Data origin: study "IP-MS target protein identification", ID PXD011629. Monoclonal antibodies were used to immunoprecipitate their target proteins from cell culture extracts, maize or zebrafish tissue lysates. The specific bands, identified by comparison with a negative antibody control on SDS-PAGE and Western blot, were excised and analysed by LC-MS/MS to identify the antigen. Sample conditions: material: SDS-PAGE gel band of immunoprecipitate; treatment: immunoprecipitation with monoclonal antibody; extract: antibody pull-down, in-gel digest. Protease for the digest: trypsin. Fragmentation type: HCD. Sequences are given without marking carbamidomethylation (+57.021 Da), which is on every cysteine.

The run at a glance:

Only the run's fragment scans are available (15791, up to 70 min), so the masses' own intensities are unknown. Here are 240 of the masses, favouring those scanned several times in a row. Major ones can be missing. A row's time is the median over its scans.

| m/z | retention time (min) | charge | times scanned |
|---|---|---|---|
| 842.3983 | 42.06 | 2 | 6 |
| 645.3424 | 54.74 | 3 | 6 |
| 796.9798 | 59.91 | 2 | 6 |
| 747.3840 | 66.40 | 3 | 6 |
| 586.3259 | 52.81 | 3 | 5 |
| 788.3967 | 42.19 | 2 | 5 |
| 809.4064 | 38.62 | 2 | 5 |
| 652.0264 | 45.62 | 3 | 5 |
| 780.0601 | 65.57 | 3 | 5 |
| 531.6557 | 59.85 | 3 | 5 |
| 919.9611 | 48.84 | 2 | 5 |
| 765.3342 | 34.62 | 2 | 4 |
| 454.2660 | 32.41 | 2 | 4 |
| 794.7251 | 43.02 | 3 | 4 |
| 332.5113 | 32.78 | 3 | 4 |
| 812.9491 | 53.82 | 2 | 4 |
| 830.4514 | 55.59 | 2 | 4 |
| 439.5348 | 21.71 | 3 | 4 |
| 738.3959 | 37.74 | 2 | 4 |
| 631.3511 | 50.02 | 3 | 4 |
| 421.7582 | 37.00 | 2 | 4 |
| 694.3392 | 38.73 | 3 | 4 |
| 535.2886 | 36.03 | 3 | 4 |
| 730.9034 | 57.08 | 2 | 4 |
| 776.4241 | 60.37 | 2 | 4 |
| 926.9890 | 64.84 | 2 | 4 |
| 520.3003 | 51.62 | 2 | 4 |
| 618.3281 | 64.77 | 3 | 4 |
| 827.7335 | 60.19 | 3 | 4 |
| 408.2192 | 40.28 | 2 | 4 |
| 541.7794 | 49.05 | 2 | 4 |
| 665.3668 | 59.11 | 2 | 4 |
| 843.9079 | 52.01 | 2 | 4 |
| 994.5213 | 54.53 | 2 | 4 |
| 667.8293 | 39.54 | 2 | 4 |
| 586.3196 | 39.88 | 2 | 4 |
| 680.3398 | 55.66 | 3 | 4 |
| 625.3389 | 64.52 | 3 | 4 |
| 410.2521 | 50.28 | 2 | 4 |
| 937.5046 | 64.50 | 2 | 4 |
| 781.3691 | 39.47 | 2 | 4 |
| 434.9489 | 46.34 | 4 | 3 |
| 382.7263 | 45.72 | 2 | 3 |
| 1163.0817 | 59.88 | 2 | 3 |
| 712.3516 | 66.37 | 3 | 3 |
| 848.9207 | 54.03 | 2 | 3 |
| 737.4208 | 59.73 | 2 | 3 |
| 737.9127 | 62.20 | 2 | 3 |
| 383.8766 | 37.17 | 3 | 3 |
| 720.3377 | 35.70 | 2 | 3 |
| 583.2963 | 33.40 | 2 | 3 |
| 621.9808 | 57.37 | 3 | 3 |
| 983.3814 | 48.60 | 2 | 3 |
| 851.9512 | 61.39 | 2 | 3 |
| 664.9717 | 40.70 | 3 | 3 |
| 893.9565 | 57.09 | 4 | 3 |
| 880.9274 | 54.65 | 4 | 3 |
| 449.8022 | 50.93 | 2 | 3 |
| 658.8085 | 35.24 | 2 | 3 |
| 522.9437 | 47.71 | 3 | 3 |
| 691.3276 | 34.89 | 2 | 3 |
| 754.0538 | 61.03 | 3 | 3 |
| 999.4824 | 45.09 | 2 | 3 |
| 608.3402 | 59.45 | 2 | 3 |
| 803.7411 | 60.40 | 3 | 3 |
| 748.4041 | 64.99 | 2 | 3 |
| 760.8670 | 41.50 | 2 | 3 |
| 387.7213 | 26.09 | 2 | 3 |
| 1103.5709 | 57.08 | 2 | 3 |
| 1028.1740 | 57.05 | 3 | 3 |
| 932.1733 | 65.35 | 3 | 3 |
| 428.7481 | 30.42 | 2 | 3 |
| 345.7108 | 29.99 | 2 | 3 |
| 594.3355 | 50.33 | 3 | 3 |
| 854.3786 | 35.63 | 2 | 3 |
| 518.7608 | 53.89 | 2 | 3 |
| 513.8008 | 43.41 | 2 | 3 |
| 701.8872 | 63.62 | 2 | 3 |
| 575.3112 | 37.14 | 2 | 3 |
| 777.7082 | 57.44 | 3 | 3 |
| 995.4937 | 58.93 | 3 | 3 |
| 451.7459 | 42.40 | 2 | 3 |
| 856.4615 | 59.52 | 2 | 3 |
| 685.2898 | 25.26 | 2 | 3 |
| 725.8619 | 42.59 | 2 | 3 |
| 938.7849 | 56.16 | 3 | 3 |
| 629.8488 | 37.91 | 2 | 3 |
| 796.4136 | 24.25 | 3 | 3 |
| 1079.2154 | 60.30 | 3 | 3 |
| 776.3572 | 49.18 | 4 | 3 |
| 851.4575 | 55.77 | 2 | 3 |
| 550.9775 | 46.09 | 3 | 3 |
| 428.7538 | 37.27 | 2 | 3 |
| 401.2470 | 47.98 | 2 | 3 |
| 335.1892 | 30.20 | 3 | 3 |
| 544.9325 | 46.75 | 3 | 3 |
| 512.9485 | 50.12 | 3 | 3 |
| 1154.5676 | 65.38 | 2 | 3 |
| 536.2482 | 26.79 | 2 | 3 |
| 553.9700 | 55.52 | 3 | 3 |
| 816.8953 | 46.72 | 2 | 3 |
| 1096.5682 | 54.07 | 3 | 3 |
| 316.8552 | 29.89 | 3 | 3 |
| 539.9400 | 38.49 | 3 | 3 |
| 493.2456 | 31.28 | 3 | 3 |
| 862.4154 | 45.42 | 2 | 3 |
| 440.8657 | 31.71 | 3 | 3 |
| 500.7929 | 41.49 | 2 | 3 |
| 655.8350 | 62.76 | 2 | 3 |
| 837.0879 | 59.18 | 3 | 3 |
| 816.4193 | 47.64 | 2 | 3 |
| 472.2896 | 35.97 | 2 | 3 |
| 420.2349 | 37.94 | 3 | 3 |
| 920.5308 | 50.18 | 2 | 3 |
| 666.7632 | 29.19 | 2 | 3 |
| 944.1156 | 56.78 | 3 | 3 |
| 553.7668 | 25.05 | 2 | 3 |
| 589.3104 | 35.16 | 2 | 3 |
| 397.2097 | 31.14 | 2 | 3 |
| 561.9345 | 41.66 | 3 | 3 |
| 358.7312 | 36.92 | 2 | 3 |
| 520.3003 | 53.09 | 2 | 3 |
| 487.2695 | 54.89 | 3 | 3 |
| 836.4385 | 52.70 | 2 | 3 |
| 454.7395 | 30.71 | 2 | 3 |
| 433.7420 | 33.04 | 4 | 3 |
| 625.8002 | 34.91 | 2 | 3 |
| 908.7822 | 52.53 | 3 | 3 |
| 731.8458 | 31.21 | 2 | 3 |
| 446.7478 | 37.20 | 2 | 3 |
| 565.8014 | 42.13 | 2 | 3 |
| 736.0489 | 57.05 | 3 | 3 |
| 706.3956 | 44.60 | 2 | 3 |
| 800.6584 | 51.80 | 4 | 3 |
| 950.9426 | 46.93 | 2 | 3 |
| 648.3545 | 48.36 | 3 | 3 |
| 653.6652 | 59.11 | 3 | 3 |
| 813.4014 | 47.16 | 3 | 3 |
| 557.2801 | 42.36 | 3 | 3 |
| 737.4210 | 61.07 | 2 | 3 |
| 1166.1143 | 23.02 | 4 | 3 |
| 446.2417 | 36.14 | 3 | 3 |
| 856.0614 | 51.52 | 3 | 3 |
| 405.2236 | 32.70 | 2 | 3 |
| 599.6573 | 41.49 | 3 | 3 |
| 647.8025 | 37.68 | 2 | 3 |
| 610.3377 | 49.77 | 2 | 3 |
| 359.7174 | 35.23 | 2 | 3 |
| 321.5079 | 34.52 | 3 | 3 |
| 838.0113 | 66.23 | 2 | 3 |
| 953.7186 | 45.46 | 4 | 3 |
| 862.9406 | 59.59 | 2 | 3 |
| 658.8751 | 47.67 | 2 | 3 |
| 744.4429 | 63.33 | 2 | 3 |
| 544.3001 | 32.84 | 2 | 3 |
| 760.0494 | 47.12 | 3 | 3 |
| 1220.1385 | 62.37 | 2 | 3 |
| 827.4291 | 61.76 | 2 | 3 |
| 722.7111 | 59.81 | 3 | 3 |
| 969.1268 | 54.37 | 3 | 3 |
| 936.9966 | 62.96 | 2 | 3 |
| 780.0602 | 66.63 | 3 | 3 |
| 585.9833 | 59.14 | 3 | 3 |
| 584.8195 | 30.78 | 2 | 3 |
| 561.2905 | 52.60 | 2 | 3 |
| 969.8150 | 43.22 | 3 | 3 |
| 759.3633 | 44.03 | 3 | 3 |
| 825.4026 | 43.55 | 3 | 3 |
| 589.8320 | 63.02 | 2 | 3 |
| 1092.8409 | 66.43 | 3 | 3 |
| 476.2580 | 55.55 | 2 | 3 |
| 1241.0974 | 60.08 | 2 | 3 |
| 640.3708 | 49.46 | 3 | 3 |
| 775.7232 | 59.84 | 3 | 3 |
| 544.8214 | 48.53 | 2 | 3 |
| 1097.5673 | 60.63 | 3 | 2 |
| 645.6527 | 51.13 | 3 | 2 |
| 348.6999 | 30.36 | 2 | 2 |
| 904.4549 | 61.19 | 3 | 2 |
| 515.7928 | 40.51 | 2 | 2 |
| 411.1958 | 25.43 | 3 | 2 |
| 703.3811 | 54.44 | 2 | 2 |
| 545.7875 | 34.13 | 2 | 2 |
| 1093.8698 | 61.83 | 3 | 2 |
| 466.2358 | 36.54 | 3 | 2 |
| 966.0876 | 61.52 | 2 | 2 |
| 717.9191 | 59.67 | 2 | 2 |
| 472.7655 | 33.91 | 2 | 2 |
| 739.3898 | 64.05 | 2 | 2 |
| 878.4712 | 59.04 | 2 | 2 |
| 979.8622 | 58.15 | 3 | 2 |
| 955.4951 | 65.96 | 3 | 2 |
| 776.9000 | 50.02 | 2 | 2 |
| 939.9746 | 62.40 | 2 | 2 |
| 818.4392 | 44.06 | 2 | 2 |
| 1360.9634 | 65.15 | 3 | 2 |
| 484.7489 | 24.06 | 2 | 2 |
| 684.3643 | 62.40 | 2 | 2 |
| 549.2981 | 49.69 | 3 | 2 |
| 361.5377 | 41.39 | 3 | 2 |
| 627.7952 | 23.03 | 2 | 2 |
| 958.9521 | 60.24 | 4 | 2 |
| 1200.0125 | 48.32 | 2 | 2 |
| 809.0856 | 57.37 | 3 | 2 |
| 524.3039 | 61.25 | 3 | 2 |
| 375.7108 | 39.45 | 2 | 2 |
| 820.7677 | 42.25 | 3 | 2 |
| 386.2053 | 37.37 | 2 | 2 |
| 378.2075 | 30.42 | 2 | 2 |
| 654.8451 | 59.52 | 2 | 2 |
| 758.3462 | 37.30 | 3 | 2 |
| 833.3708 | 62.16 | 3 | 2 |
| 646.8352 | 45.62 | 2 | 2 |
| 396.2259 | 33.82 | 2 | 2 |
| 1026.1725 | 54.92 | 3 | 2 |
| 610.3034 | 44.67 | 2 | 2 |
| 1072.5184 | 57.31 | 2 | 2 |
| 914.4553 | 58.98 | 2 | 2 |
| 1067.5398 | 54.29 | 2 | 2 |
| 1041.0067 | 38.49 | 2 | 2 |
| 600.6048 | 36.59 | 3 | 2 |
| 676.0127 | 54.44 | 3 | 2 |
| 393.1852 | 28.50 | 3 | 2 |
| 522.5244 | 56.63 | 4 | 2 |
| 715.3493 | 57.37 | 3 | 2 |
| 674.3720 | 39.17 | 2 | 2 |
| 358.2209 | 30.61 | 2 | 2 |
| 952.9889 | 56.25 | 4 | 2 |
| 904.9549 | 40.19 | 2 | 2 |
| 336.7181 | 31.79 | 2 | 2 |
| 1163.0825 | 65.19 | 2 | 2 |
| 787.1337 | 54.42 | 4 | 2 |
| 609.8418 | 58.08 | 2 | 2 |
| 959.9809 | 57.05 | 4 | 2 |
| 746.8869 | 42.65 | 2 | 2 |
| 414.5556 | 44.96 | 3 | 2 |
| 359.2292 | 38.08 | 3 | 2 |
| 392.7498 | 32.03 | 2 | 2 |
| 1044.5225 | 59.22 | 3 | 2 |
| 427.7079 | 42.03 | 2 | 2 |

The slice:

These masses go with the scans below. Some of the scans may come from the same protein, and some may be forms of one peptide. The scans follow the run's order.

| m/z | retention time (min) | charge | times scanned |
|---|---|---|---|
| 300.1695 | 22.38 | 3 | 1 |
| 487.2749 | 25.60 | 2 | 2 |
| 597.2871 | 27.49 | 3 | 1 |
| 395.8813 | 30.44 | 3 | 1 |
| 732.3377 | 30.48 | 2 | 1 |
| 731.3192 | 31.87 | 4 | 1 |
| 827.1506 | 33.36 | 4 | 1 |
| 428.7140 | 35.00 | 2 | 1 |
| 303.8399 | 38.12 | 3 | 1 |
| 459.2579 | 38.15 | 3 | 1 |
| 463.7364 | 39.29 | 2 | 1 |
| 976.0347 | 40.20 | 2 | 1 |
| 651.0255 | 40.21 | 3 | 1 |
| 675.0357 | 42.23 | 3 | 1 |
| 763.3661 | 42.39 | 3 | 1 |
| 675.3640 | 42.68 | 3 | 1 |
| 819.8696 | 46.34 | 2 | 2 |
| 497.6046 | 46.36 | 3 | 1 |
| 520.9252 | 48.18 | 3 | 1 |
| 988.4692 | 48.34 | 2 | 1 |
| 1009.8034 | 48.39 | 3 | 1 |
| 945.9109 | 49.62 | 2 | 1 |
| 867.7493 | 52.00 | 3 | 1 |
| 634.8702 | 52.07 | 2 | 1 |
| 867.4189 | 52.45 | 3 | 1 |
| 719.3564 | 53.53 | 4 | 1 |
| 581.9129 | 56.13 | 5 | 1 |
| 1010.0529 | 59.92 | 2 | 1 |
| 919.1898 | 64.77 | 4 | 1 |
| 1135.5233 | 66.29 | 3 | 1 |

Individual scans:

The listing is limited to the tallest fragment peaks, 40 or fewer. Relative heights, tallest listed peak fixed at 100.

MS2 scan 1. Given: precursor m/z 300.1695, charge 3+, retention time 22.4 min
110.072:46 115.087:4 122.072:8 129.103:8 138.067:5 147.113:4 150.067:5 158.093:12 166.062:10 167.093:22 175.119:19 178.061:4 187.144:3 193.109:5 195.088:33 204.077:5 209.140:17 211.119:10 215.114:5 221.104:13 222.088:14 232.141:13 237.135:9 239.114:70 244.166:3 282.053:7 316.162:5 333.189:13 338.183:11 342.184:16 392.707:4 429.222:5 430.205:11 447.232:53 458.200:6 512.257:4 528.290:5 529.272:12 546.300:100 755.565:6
Assignment: LTHVNTGR at M+1, probability 99%
From: Stromal cell-derived factor 2 (SDF2, Q99470, Homo sapiens)
Fragment assignments: 110.072 imm. H, 158.093 y1-NH3, 175.119 y1, 187.144 a2, 209.140 HV-CO internal, 211.119 TH-CO internal, 215.114 y2-NH3, 221.104 TH-H2O internal, 232.141 y2, 237.135 HV internal, 239.114 TH internal, 316.162 y3-NH3, 333.189 y3, 338.183 THV internal, 342.184 y6^2, 392.707 y7^2, 429.222 y4-H2O, 430.205 y4-NH3, 447.232 y4, 528.290 y5-H2O, 529.272 y5-NH3, 546.300 y5

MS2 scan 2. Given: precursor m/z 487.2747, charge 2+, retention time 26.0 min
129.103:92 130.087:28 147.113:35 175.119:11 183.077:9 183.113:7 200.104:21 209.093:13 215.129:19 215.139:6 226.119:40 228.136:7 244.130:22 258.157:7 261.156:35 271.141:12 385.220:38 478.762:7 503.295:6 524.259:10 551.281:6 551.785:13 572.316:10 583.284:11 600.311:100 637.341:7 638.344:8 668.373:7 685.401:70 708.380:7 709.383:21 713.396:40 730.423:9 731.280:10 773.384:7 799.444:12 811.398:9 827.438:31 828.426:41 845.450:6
Assignment: RIDTNLNK, probability 99%
From: Succinate dehydrogenase [ubiquinone] iron-sulfur subunit, mitochondrial (SDHB, P21912, Homo sapiens)
Fragment assignments: 129.103 y1-H2O, 130.087 y1-NH3, 147.113 y1, 228.136 NL internal, 244.130 y2-NH3, 261.156 y2, 385.220 b3, 478.762 prec-NH3^2, 572.316 a5, 583.284 b5-NH3, 600.311 b5, 685.401 a6, 713.396 b6, 799.444 a7, 827.438 b7

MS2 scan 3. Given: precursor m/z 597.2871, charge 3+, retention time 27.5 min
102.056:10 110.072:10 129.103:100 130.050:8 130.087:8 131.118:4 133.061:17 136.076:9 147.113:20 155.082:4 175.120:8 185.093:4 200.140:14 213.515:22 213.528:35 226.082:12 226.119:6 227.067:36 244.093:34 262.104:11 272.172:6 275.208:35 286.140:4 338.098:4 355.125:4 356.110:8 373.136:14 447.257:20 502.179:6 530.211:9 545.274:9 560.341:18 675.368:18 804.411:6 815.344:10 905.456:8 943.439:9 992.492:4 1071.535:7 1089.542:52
Assignment: [Acetyl]-SDQEAKPSTEDLGDKK, probability 99%
From: Small ubiquitin-related modifier 1 (SUMO1, P63165, Homo sapiens)
Fragment assignments: 102.056 a1, 129.103 y1-H2O, 130.050 b1, 130.087 y1-NH3, 147.113 y1, 185.093 PS internal, 200.140 AK internal, 227.067 b2-H2O, 244.093 DQ internal, 275.208 y2, 286.140 PST internal, 355.125 b3-H2O, 356.110 b3-NH3, 373.136 b3, 447.257 y4, 502.179 b4, 530.211 PSTED internal, 545.274 y10^2, 560.341 y5, 675.368 y6, 804.411 y7, 905.456 y8, 992.492 y9, 1071.535 y10-H2O, 1089.542 y10

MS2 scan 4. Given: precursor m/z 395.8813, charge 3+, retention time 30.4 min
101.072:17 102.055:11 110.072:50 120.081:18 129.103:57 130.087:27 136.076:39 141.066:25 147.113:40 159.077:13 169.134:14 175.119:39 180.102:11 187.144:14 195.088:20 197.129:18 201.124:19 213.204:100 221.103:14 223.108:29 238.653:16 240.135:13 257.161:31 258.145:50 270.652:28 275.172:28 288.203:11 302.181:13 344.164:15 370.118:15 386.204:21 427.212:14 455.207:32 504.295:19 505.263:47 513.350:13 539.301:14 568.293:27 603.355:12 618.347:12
Assignment: LM[Oxidation]HGILTEQK, probability 99%
From: Estradiol 17-beta-dehydrogenase 11 (HSD17B11, Q8NBQ5, Homo sapiens)
Fragment assignments: 101.072 imm. Q, 102.055 imm. E, 110.072 imm. H, 129.103 y1-H2O, 130.087 y1-NH3, 147.113 y1, 197.129 b2-CH4SO, 257.161 y2-H2O, 258.145 y2-NH3, 275.172 y2, 386.204 y3-H2O, 427.212 a4, 455.207 b4, 504.295 b5-CH4SO, 505.263 y4, 568.293 b5, 618.347 y5

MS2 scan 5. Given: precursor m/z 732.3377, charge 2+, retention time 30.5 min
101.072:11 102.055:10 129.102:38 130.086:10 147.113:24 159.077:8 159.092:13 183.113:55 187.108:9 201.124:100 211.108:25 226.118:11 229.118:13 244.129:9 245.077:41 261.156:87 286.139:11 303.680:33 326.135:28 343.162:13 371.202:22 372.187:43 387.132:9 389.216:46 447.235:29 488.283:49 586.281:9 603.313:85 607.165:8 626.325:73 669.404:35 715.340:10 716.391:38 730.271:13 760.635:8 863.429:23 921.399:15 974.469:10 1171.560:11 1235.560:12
Assignment: EVDEQM[Oxidation]LN[Deamidated]VQNK, probability 85% or EVDEQM[Oxidation]IN[Deamidated]VQNK, probability 10%
I/L variants: identical fragment masses.
From: Tubulin beta-4B chain (TUBB4B, P68371, Homo sapiens) (or a close relative)
Fragment assignments, assuming the first: 101.072 imm. Q, 102.055 a1, 129.102 y1-H2O, 130.086 y1-NH3, 147.113 y1, 201.124 a2, 211.108 b2-H2O, 229.118 b2, 244.129 y2-NH3, 245.077 DE internal, 261.156 y2, 326.135 b3-H2O, 343.162 N[Deamidated]VQ internal, 371.202 y3-H2O, 372.187 y3-NH3, 389.216 y3, 488.283 y4, 586.281 y5-NH3, 603.313 y5, 716.391 y6, 730.271 b6-H2O, 863.429 y7, 974.469 y8-NH3, 1171.560 y10-CH4SO, 1235.560 y10

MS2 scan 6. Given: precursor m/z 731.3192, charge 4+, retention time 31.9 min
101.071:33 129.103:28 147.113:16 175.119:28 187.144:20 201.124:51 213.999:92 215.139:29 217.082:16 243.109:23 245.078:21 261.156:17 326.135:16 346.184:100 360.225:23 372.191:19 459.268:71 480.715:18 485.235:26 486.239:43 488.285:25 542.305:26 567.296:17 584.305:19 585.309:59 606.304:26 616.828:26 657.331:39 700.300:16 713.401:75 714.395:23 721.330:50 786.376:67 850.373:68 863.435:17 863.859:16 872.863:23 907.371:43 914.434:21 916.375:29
Assignment: LTDTSKDEENHEESESLQEDM[Oxidation]LGNR, probability 90%
From: Cell division cycle and apoptosis regulator protein 1 (CCAR1, Q8IX12, Homo sapiens)
Fragment assignments: 101.071 imm. Q, 175.119 y1, 187.144 a2, 215.139 b2, 346.184 y3, 459.268 y4, 480.715 y8-H2O^2, 542.305 y5-CH4SO, 606.304 y5, 657.331 y6-CH4SO, 700.300 b12^2, 721.330 y6, 786.376 y7-CH4SO, 850.373 y7, 863.859 b15-H2O^2, 872.863 b15^2, 907.371 b16-H2O^2, 914.434 y8-CH4SO, 916.375 b16^2

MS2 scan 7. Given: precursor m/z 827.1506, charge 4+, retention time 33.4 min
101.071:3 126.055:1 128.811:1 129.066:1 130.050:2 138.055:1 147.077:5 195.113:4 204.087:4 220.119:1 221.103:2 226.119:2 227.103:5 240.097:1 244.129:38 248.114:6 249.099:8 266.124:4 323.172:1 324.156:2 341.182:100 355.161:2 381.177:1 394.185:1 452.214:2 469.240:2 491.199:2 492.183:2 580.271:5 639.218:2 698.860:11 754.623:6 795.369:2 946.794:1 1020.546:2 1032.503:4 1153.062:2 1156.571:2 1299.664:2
Assignment: QHQDM[Oxidation]PAPRPPGPRPAPPQQEGPPEQQPPQ, probability 60%
From: Protein sel-1 homolog 1 (SEL1L, Q9UBV2, Homo sapiens), if the peptide is right
Fragment assignments: 101.071 a1, 129.066 y1-H2O, 130.050 y1-NH3, 147.077 y1, 195.113 PP internal, 226.119 y2-H2O, 227.103 y2-NH3, 244.129 y2, 248.114 b2-H2O, 249.099 b2-NH3, 266.124 b2, 323.172 y3-H2O, 324.156 y3-NH3, 341.182 y3, 355.161 PEQ internal, 381.177 EGPP internal, 394.185 b3, 452.214 y4-NH3, 469.240 y4, 491.199 b4-H2O, 492.183 b4-NH3, 580.271 y5-NH3, 639.218 b5-NH3

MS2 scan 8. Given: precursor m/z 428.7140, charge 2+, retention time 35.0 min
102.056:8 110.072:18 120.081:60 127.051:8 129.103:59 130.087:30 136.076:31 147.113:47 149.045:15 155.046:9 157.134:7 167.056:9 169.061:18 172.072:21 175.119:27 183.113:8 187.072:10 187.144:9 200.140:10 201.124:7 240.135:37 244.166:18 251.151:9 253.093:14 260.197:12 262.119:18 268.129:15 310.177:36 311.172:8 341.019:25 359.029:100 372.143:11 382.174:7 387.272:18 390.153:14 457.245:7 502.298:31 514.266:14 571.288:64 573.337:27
Assignment: EGVGGFYK, probability 99%
From: Solute carrier family 25 member 32 (SLC25A32, Q9H2D1, Homo sapiens)
Fragment assignments: 102.056 a1, 120.081 imm. F, 129.103 y1-H2O, 130.087 y1-NH3, 136.076 imm. Y, 147.113 y1, 169.061 b2-H2O, 187.072 b2, 262.119 GGF internal, 268.129 b3-H2O, 310.177 y2, 382.174 b5-H2O, 457.245 y3, 514.266 y4, 571.288 y5

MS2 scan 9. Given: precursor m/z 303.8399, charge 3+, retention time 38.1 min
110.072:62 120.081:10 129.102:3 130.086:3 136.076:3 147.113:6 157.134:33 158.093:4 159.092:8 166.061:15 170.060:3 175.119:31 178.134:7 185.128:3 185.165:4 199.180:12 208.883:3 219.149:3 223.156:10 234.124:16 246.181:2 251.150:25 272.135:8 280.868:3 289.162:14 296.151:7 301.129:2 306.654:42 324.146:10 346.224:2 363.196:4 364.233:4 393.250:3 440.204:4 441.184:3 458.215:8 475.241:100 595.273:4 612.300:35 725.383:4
Assignment: ALLHWNR, probability 99%
From: Protein sel-1 homolog 1 (SEL1L, Q9UBV2, Homo sapiens)
Fragment assignments: 110.072 imm. H, 157.134 a2, 158.093 y1-NH3, 159.092 imm. W, 175.119 y1, 185.128 b2, 223.156 LH-CO internal, 251.150 LH internal, 272.135 y2-NH3, 289.162 y2, 296.151 HW-CO internal, 301.129 WN internal, 306.654 y4^2, 324.146 HW internal, 363.196 y5^2, 364.233 LLH internal, 458.215 y3-NH3, 475.241 y3, 595.273 y4-NH3, 612.300 y4, 725.383 y5

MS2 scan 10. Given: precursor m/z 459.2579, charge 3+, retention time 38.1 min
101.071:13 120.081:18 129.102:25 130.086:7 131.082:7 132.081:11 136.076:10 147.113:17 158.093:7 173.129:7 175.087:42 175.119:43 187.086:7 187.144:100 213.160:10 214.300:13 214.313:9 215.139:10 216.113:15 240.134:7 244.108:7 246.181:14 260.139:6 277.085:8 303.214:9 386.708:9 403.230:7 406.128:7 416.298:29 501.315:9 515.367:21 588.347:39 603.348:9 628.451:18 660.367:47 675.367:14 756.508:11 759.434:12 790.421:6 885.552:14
Assignment: TIM[Oxidation]EEQLVLKR, probability 99%
From: Complex I assembly factor ACAD9, mitochondrial (ACAD9, Q9H845, Homo sapiens)
Fragment assignments: 101.071 imm. Q, 158.093 y1-NH3, 175.119 y1, 187.144 a2, 215.139 b2, 303.214 y2, 406.128 M[Oxidation]EE internal, 416.298 y3, 515.367 y4, 628.451 y5, 756.508 y6, 885.552 y7

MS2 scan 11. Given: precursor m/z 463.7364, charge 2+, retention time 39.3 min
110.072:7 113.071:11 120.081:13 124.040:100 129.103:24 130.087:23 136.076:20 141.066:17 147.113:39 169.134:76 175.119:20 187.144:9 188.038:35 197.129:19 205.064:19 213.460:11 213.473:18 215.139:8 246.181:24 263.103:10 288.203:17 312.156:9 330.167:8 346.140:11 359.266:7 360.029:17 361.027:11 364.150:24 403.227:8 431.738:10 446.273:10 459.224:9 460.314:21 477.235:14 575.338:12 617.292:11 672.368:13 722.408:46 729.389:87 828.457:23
Assignment: GM[Oxidation]FDTLVK, probability 99%
From: Solute carrier family 25 member 32 (SLC25A32, Q9H2D1, Homo sapiens)
Fragment assignments: 120.081 imm. F, 129.103 y1-H2O, 130.087 y1-NH3, 141.066 b2-CH4SO, 147.113 y1, 205.064 b2, 246.181 y2, 312.156 DTL-H2O internal, 330.167 DTL internal, 346.140 FDT-H2O internal, 359.266 y3, 364.150 FDT internal, 431.738 prec-CH4SO^2, 460.314 y4, 477.235 FDTL internal, 575.338 y5, 617.292 b6-CH4SO, 722.408 y6

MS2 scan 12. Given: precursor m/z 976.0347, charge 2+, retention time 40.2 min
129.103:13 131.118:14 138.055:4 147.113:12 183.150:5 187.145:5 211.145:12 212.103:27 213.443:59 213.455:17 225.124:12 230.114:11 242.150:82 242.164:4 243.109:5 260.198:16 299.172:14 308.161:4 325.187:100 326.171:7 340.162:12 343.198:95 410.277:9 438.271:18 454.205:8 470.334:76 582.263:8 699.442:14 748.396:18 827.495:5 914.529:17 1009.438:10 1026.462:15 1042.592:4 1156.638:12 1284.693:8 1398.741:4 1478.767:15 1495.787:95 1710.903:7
Assignment: IQTLPNQNQSQTQPLLK, probability 99%
From: Cell division cycle and apoptosis regulator protein 1 (CCAR1, Q8IX12, Homo sapiens)
Fragment assignments: 129.103 y1-H2O, 147.113 y1, 183.150 LP-CO internal, 211.145 LP internal, 212.103 PN internal, 225.124 b2-NH3, 230.114 QT internal, 242.150 b2, 243.109 NQ internal, 260.198 y2, 325.187 b3-H2O, 326.171 b3-NH3, 340.162 PNQ internal, 343.198 b3, 438.271 b4-H2O, 454.205 PNQN internal, 470.334 y4, 582.263 PNQNQ internal, 699.442 y6, 748.396 y13^2, 827.495 y7, 914.529 y8, 1042.592 y9, 1156.638 y10, 1284.693 y11, 1398.741 y12, 1478.767 y13-NH3, 1495.787 y13

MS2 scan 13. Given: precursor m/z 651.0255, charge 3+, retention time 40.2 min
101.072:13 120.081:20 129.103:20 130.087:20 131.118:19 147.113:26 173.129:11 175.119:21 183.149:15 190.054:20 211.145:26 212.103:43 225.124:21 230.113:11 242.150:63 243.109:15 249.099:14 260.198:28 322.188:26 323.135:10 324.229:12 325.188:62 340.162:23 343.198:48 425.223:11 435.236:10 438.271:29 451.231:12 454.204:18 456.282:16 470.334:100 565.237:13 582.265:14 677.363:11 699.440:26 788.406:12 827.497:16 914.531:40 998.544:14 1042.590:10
The same neutral mass as scan 12, in a different charge state and at about the same time. Recurring here: that scan's b3, y1, y2, y4, y6, y7, y8 and y9.
Assignment: IQTLPNQNQSQTQPLLK, probability 99%
From: Cell division cycle and apoptosis regulator protein 1 (CCAR1, Q8IX12, Homo sapiens)
Fragment assignments: 101.072 imm. Q, 129.103 y1-H2O, 130.087 y1-NH3, 147.113 y1, 183.149 LP-CO internal, 211.145 LP internal, 212.103 PN internal, 225.124 b2-NH3, 230.113 QT internal, 242.150 b2, 243.109 NQ internal, 260.198 y2, 324.229 PLL internal, 325.188 b3-H2O, 340.162 PNQ internal, 343.198 b3, 438.271 b4-H2O, 454.204 PNQN internal, 456.282 b4, 470.334 y4, 582.265 PNQNQ internal, 699.440 y6, 827.497 y7, 914.531 y8, 1042.590 y9

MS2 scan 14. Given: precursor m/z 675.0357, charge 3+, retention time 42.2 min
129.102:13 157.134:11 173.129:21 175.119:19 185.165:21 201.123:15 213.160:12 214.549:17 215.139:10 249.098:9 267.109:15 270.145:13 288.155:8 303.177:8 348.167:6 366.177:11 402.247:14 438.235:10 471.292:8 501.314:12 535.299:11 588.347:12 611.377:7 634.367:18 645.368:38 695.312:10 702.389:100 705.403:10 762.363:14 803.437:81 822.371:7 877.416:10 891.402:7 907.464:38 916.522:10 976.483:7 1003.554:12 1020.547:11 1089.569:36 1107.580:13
Assignment: LVANHVASDISLTGGSVVQR, probability 99%
From: Protein sel-1 homolog 1 (SEL1L, Q9UBV2, Homo sapiens)
Fragment assignments: 173.129 IS-CO internal, 175.119 y1, 185.165 a2, 201.123 IS internal, 213.160 b2, 215.139 LT internal, 303.177 y2, 402.247 y3, 501.314 y4, 535.299 b5, 588.347 y5, 634.367 b6, 645.368 y6, 702.389 y7, 705.403 b7, 803.437 y8, 907.464 b9, 916.522 y9, 1003.554 y10, 1020.547 b10, 1089.569 b11-H2O, 1107.580 b11

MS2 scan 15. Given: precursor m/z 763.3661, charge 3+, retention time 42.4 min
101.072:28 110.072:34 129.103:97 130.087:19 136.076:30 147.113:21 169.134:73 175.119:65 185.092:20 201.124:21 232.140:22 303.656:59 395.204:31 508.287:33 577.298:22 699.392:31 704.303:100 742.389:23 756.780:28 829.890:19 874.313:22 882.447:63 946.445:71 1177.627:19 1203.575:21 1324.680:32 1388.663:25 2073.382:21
Assignment: KAADM[Oxidation]GNPVGQSGLGM[Oxidation]AYLYGR, probability 90%
From: Protein sel-1 homolog 1 (SEL1L, Q9UBV2, Homo sapiens)
Fragment assignments: 101.072 imm. Q, 136.076 imm. Y, 175.119 y1, 185.092 b4-NH3^2, 232.140 y2, 395.204 y3, 508.287 y4, 704.303 b7, 742.389 y6, 882.447 y8-CH4SO, 946.445 y8, 1203.575 y11, 1388.663 y13

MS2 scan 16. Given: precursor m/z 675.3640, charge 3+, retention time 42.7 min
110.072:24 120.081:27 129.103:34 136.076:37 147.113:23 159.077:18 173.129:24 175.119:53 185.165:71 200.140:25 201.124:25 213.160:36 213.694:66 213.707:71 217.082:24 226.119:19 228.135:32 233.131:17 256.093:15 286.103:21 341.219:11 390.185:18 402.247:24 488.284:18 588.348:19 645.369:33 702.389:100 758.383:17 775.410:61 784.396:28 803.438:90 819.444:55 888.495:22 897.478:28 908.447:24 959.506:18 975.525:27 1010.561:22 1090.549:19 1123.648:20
Against scan 14, this peptide measures about 0.98 Da heavier. The peaks in common include that scan's b2, y1, y3, y5, y6, y7 and y8. Moved by the same mass: that scan's b9 to 908.447.
Assignment: LVAN[Deamidated]HVASDISLTGGSVVQR, probability 80%
From: Protein sel-1 homolog 1 (SEL1L, Q9UBV2, Homo sapiens), if the peptide is right
Fragment assignments: 110.072 imm. H, 159.077 AS internal, 173.129 IS-CO internal, 175.119 y1, 185.165 a2, 200.140 VQ-CO internal, 201.124 IS internal, 213.160 b2, 228.135 VQ internal, 402.247 y3, 588.348 y5, 645.369 y6, 702.389 y7, 775.410 b8-H2O, 803.438 y8, 908.447 b9, 1090.549 b11-H2O

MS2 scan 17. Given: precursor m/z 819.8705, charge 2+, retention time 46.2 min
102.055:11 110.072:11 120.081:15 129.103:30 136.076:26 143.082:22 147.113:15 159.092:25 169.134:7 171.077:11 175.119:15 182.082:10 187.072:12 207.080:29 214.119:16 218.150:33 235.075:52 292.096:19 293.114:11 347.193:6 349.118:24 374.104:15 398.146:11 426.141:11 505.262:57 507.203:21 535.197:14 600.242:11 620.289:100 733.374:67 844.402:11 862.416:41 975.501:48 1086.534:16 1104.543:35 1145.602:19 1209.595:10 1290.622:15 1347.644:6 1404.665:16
Assignment: M[Oxidation]SGGWELELN[Deamidated]GTEAK, probability 99%
From: Complement component 1 Q subcomponent-binding protein, mitochondrial (C1QBP, Q07021, Homo sapiens)
Fragment assignments: 102.055 imm. E, 129.103 y1-H2O, 147.113 y1, 159.092 imm. W, 171.077 b2-CH4SO, 207.080 a2, 218.150 y2, 235.075 b2, 292.096 b3, 347.193 y3, 349.118 b4, 505.262 y5, 507.203 a5, 535.197 b5, 600.242 b6-CH4SO, 620.289 y6, 733.374 y7, 844.402 y8-H2O, 862.416 y8, 975.501 y9, 1086.534 y10-H2O, 1104.543 y10, 1290.622 y11, 1347.644 y12, 1404.665 y13

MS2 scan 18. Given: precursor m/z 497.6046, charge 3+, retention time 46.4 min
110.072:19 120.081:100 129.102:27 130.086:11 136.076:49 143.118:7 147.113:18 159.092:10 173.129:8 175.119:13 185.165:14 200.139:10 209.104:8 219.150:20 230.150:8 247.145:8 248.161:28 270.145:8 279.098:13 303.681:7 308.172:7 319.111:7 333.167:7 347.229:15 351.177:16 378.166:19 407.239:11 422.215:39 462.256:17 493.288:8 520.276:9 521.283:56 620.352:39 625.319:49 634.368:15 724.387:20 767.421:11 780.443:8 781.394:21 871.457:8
Assignment: NVHAVVFVYDVTK, probability 99%
From: Ras-related protein Rab-33A (RAB33A, Q14088, Homo sapiens)
Fragment assignments: 110.072 imm. H, 120.081 imm. F, 129.102 y1-H2O, 130.086 y1-NH3, 136.076 imm. Y, 147.113 y1, 209.104 HA internal, 219.150 VF-CO internal, 230.150 y2-H2O, 247.145 VF internal, 248.161 y2, 279.098 YD internal, 308.172 VHA internal, 333.167 b3-H2O, 347.229 y3, 351.177 b3, 378.166 VYD internal, 407.239 VHAV internal, 422.215 b4, 462.256 y4, 493.288 a5, 521.283 b5, 620.352 b6, 625.319 y5, 724.387 y6, 767.421 b7, 871.457 y7

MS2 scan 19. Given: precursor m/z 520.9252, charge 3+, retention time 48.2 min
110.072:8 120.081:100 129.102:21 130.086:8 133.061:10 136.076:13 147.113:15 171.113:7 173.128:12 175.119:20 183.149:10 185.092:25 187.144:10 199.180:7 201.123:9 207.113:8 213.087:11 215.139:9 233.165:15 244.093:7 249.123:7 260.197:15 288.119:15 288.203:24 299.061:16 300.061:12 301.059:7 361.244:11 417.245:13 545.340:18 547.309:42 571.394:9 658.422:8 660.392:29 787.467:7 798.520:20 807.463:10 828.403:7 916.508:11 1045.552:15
Assignment: DKM[Oxidation]ESFFLGETLK, probability 99%
From: Endoplasmic reticulum mannosyl-oligosaccharide 1,2-alpha-mannosidase (MAN1B1, Q9UKM7, Homo sapiens)
Fragment assignments: 120.081 imm. F, 129.102 y1-H2O, 130.086 y1-NH3, 147.113 y1, 260.197 y2, 288.119 GET internal, 361.244 y3, 547.309 y5, 660.392 y6, 807.463 y7
Likely interfering peptide: DPTSLEEEIKEIR (3+), giving 175.119 y1, 213.087 b2, 288.203 y2, 417.245 y3, 545.340 y4, 658.422 y5, 787.467 y6, 916.508 y7, 1045.552 y8

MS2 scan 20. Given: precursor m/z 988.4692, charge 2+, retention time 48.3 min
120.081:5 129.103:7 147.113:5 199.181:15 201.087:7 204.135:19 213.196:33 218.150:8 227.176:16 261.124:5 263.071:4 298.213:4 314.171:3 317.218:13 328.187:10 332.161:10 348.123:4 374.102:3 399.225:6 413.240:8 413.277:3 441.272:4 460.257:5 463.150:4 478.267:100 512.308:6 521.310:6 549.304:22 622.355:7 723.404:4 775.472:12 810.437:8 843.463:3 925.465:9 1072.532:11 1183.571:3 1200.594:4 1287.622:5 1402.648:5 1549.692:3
Assignment: LLAEM[Oxidation]DSQFDSTTGFLGK, probability 99%
From: BET1 homolog (BET1, O15155, Homo sapiens)
Fragment assignments: 120.081 imm. F, 129.103 y1-H2O, 147.113 y1, 199.181 a2, 204.135 y2, 227.176 b2, 298.213 b3, 314.171 LAE internal, 317.218 y3, 348.123 AEM[Oxidation] internal, 463.150 AEM[Oxidation]D internal, 521.310 y5, 622.355 y6, 723.404 y7, 810.437 y8, 925.465 y9, 1072.532 y10, 1183.571 y11-NH3, 1200.594 y11, 1287.622 y12, 1402.648 y13, 1549.692 y14

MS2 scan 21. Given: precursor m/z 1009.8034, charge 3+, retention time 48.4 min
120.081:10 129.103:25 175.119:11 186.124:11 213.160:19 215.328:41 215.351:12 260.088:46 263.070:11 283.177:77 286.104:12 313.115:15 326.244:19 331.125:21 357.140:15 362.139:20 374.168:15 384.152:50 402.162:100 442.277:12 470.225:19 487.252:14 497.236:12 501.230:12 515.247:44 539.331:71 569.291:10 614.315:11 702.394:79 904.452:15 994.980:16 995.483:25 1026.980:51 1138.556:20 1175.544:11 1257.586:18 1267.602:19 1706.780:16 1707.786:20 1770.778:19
Assignment: SGDAAIVDM[Oxidation]VPGKPM[Oxidation]CVESFSDYPPLGR, probability 99%
From: Elongation factor 1-alpha 1 (EEF1A1, P68104, Homo sapiens) (or a close relative)
Fragment assignments: 120.081 imm. F, 175.119 y1, 186.124 GK internal, 213.160 IV internal, 260.088 b3, 263.070 DM[Oxidation] internal, 283.177 PGK internal, 313.115 b4-H2O, 331.125 b4, 362.139 VDM[Oxidation] internal, 374.168 a5, 384.152 b5-H2O, 402.162 b5, 442.277 y4, 487.252 a6, 497.236 b6-H2O, 515.247 b6, 539.331 y5, 614.315 b7, 702.394 y6, 904.452 y8, 994.980 y18-CH4SO^2, 995.483 y18-CH4SO^2 M+1, 1026.980 y18^2, 1138.556 y10, 1267.602 y11, 1706.780 y15-CH4SO, 1707.786 y15-CH4SO M+1, 1770.778 y15

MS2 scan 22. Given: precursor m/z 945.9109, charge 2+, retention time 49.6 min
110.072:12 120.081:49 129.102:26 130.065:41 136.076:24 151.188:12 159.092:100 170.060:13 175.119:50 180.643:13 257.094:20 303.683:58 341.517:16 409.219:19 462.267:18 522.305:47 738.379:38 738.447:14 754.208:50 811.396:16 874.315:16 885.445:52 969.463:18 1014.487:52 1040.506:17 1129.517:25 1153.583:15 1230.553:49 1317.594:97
Assignment: WSGNESTDEFSELSFR, probability 99%
From: Leucine-rich repeat and calponin homology domain-containing protein 4 (LRCH4, O75427, Homo sapiens)
Fragment assignments: 120.081 imm. F, 159.092 imm. W, 175.119 y1, 409.219 y3, 522.305 y4, 738.379 y6, 885.445 y7, 1014.487 y8, 1129.517 y9, 1230.553 y10, 1317.594 y11

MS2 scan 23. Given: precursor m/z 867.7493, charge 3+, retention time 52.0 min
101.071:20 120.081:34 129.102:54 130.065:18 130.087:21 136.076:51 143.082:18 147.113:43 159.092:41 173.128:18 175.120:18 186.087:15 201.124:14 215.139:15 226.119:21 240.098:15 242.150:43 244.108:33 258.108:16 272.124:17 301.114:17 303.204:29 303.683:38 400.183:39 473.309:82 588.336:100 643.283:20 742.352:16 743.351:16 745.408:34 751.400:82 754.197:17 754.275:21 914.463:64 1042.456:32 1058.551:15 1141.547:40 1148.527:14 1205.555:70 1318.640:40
Assignment: AAEQGWVDGQLQLGSM[Oxidation]YYN[Deamidated]GIGVK, probability 99%
From: Protein sel-1 homolog 1 (SEL1L, Q9UBV2, Homo sapiens)
Fragment assignments: 101.071 imm. Q, 129.102 y1-H2O, 130.087 y1-NH3, 136.076 imm. Y, 143.082 b2, 147.113 y1, 159.092 imm. W, 186.087 QG internal, 240.098 EQ-H2O internal, 242.150 QL internal, 244.108 GW internal, 258.108 EQ internal, 272.124 b3, 301.114 DGQ internal, 303.204 y3, 400.183 b4, 473.309 y5, 588.336 y6, 643.283 b6, 742.352 b7, 751.400 y7, 914.463 y8, 1042.456 b10, 1141.547 y11-CH4SO, 1148.527 y10, 1205.555 y11, 1318.640 y12

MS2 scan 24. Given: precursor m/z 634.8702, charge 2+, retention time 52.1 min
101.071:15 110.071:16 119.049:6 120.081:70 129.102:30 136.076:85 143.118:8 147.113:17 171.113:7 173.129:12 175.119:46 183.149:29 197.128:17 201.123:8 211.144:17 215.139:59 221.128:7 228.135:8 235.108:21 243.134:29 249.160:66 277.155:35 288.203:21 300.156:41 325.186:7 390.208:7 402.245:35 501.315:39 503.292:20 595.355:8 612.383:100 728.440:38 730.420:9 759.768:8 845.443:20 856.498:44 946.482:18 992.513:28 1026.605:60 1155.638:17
Assignment: IEGLQNLVNLR, probability 95% or LEGLQNLVNLR, probability 5%
I/L variants: identical fragment masses.
From: Protein phosphatase 1 regulatory subunit 7 (PPP1R7, Q15435, Homo sapiens)
Fragment assignments, assuming the first: 101.071 imm. Q, 175.119 y1, 215.139 a2, 243.134 b2, 288.203 y2, 300.156 b3, 402.245 y3, 501.315 y4, 728.440 y6, 856.498 y7, 1026.605 y9, 1155.638 y10

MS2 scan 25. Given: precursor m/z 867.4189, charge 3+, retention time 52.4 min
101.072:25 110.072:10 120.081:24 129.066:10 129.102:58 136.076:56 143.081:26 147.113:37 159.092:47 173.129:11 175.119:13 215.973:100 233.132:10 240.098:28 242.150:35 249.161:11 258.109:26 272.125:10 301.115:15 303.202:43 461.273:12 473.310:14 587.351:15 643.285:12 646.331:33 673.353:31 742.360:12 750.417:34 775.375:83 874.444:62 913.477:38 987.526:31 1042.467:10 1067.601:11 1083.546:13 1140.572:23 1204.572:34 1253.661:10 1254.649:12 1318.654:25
Relative to scan 23, the neutral mass is about 0.99 Da lighter. Shared peaks include that scan's b2, b3, b6, b7, b10, y1, y3 and y5. Moved by the same mass: scan 23's y6 to 587.351, y7 to 750.417, y8 to 913.477, y11 to 1204.572.
Assignment: AAEQGWVDGQLQLGSM[Oxidation]YYNGIGVK, probability 99%
From: Protein sel-1 homolog 1 (SEL1L, Q9UBV2, Homo sapiens)
Fragment assignments: 101.072 imm. Q, 129.102 y1-H2O, 136.076 imm. Y, 143.081 b2, 147.113 y1, 159.092 imm. W, 272.125 b3, 301.115 DGQ internal, 303.202 y3, 473.310 y5, 587.351 y6, 643.285 b6, 742.360 b7, 750.417 y7, 913.477 y8, 1042.467 b10, 1083.546 y10-CH4SO, 1140.572 y11-CH4SO, 1204.572 y11, 1253.661 y12-CH4SO

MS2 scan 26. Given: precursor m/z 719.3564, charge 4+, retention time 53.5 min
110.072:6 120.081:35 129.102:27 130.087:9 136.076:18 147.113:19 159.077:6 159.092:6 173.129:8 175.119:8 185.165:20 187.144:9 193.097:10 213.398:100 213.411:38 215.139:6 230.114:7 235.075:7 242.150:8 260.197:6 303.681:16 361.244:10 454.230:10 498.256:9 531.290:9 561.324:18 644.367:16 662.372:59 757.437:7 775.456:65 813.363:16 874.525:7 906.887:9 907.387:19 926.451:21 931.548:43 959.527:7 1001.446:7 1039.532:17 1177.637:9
Assignment: M[Oxidation]STGPDIHHFIM[Oxidation]GSEGTLGVITEATIK, probability 90%
From: Alkyldihydroxyacetonephosphate synthase, peroxisomal (AGPS, O00116, Homo sapiens)
Fragment assignments: 110.072 imm. H, 120.081 imm. F, 129.102 y1-H2O, 130.087 y1-NH3, 147.113 y1, 159.077 TG internal, 187.144 TL-CO internal, 215.139 TL internal, 235.075 b2, 260.197 y2, 361.244 y3, 561.324 y5, 644.367 y6-H2O, 662.372 y6, 775.456 y7, 874.525 y8, 906.887 b17-H2O^2, 907.387 b17-H2O^2 M+1, 931.548 y9

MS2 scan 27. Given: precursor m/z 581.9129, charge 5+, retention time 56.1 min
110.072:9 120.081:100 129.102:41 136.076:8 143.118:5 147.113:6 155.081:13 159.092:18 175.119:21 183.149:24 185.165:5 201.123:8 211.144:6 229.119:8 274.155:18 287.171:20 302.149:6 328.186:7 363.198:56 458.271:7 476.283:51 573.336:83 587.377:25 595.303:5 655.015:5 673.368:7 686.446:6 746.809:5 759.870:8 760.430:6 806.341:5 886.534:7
Assignment: KLAVNM[Oxidation]VPFPRLHFFM[Oxidation]PGFAPLTSR, probability 90%
From: Tubulin beta-4B chain (TUBB4B, P68371, Homo sapiens) (or a close relative)
Fragment assignments: 110.072 imm. H, 120.081 imm. F, 155.081 PG internal, 175.119 y1, 183.149 PL-CO internal, 211.144 PL internal, 287.171 y5^2, 302.149 PGF internal, 328.186 b6-H2O^2, 363.198 y3, 458.271 y4-H2O, 476.283 y4, 573.336 y5, 673.368 b6, 760.430 b13^2

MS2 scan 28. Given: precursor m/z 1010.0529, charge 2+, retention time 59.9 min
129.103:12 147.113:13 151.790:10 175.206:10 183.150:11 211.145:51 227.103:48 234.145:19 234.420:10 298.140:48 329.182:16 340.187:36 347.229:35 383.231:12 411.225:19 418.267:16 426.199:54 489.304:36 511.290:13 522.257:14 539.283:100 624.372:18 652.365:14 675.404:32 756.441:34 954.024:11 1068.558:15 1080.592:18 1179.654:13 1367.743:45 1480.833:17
Assignment: LPEAQLSTVEYISVAALSK, probability 99%
From: Solute carrier family 25 member 32 (SLC25A32, Q9H2D1, Homo sapiens)
Fragment assignments: 129.103 y1-H2O, 147.113 y1, 183.150 a2, 211.145 b2, 227.103 PE internal, 234.145 y2, 298.140 PEA internal, 329.182 QLS internal, 340.187 b3, 347.229 y3, 383.231 a4, 411.225 b4, 418.267 y4, 426.199 PEAQ internal, 489.304 y5, 511.290 a5, 522.257 b5-NH3, 539.283 b5, 624.372 a6, 652.365 b6, 675.404 y7, 1068.558 b10, 1080.592 y10, 1179.654 y11, 1367.743 y13, 1480.833 y14

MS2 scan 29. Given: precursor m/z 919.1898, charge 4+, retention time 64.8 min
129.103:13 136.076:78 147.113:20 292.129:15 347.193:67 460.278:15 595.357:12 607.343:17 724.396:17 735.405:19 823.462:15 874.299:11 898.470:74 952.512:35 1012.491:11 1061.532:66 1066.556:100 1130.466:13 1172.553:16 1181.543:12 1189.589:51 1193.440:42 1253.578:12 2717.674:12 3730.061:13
Assignment: IRLPDEVENPGM[Oxidation]NSGM[Oxidation]LEEDLIQYYQFLAEK, probability 90%
From: Protein sel-1 homolog 1 (SEL1L, Q9UBV2, Homo sapiens)
Fragment assignments: 129.103 y1-H2O, 136.076 imm. Y, 147.113 y1, 292.129 QY internal, 347.193 y3, 460.278 y4, 595.357 b5, 607.343 y5, 724.396 b6, 735.405 y6, 823.462 b7, 898.470 y7, 952.512 b8, 1061.532 y8, 1066.556 b9, 1189.589 y9

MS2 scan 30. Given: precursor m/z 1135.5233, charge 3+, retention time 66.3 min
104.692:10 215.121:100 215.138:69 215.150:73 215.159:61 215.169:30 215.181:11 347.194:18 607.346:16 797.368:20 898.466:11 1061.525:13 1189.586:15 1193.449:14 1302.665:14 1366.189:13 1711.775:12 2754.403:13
Relative to scan 29, the neutral mass is about 269.18 Da lighter. The peaks in common include that scan's y3, y5, y7, y8 and y9. Moved by the same mass: scan 29's b9 to 797.368 (b7 here).
Assignment: LPDEVENPGM[Oxidation]NSGM[Oxidation]LEEDLIQYYQFLAEK, probability 90%
From: Protein sel-1 homolog 1 (SEL1L, Q9UBV2, Homo sapiens)
Fragment assignments: 347.194 y3, 607.346 y5, 797.368 b7, 898.466 y7, 1061.525 y8, 1189.586 y9, 1302.665 y10

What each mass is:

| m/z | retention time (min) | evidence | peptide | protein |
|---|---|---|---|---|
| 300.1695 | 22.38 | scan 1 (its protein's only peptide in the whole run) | LTHVNTGR at M+1 | SDF2 (rests on one peptide) |
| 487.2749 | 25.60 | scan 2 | RIDTNLNK | SDHB |
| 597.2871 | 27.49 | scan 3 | [Acetyl]-SDQEAKPSTEDLGDKK | SUMO1 |
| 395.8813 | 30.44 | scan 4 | LM[Oxidation]HGILTEQK | HSD17B11 |
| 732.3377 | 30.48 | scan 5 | EVDEQM[Oxidation]LN[Deamidated]VQNK | TUBB4B (or a close relative) |
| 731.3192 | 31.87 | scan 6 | LTDTSKDEENHEESESLQEDM[Oxidation]LGNR | CCAR1 |
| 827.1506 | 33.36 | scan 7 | QHQDM[Oxidation]PAPRPPGPRPAPPQQEGPPEQQPPQ (uncertain) | SEL1L, if the peptide is right |
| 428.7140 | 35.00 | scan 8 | EGVGGFYK | SLC25A32 |
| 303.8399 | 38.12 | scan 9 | ALLHWNR | SEL1L |
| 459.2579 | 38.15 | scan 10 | TIM[Oxidation]EEQLVLKR | ACAD9 |
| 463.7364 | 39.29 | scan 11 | GM[Oxidation]FDTLVK | SLC25A32 |
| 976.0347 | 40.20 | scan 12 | IQTLPNQNQSQTQPLLK | CCAR1 |
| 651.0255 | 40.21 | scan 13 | IQTLPNQNQSQTQPLLK | CCAR1 |
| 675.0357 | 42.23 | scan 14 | LVANHVASDISLTGGSVVQR | SEL1L |
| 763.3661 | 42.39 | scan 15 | KAADM[Oxidation]GNPVGQSGLGM[Oxidation]AYLYGR | SEL1L |
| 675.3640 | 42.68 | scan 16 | LVAN[Deamidated]HVASDISLTGGSVVQR (uncertain) | SEL1L, if the peptide is right |
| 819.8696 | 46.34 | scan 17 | M[Oxidation]SGGWELELN[Deamidated]GTEAK | C1QBP |
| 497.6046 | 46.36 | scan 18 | NVHAVVFVYDVTK | RAB33A |
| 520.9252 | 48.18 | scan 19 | DKM[Oxidation]ESFFLGETLK | MAN1B1 |
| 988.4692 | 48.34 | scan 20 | LLAEM[Oxidation]DSQFDSTTGFLGK | BET1 |
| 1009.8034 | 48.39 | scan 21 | SGDAAIVDM[Oxidation]VPGKPM[Oxidation]CVESFSDYPPLGR | EEF1A1 (or a close relative) |
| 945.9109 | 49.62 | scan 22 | WSGNESTDEFSELSFR | LRCH4 |
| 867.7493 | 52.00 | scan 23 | AAEQGWVDGQLQLGSM[Oxidation]YYN[Deamidated]GIGVK | SEL1L |
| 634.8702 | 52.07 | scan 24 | IEGLQNLVNLR | PPP1R7 |
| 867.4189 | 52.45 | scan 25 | AAEQGWVDGQLQLGSM[Oxidation]YYNGIGVK | SEL1L |
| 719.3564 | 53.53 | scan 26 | M[Oxidation]STGPDIHHFIM[Oxidation]GSEGTLGVITEATIK | AGPS |
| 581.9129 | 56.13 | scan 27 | KLAVNM[Oxidation]VPFPRLHFFM[Oxidation]PGFAPLTSR | TUBB4B (or a close relative) |
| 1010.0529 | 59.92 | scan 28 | LPEAQLSTVEYISVAALSK | SLC25A32 |
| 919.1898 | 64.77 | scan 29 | IRLPDEVENPGM[Oxidation]NSGM[Oxidation]LEEDLIQYYQFLAEK | SEL1L |
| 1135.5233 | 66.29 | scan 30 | LPDEVENPGM[Oxidation]NSGM[Oxidation]LEEDLIQYYQFLAEK | SEL1L |

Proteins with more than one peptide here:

- Scans 5 and 27: 2 peptides of Tubulin beta-4B chain (TUBB4B, P68371, Homo sapiens). These scans cover residues 252-276 and 325-336 of its 445 residues. Each could also come from a close relative.
- Scans 6, 12 and 13: 2 peptides of Cell division cycle and apoptosis regulator protein 1 (CCAR1, Q8IX12, Homo sapiens). These scans cover residues 205-221 and 979-1003 of its 1150 residues.
- Scans 8, 11 and 28: 3 peptides of Solute carrier family 25 member 32 (SLC25A32, Q9H2D1, Homo sapiens). These scans cover residues 165-172, 217-235 and 273-280 of its 315 residues.
- Scans 9, 14, 15, 23, 25, 29 and 30: 6 peptides of Protein sel-1 homolog 1 (SEL1L, Q9UBV2, Homo sapiens). These scans cover residues 320-370, 440-461, 477-500 and 614-620 of its 794 residues. Scans 7 and 16 may belong here too.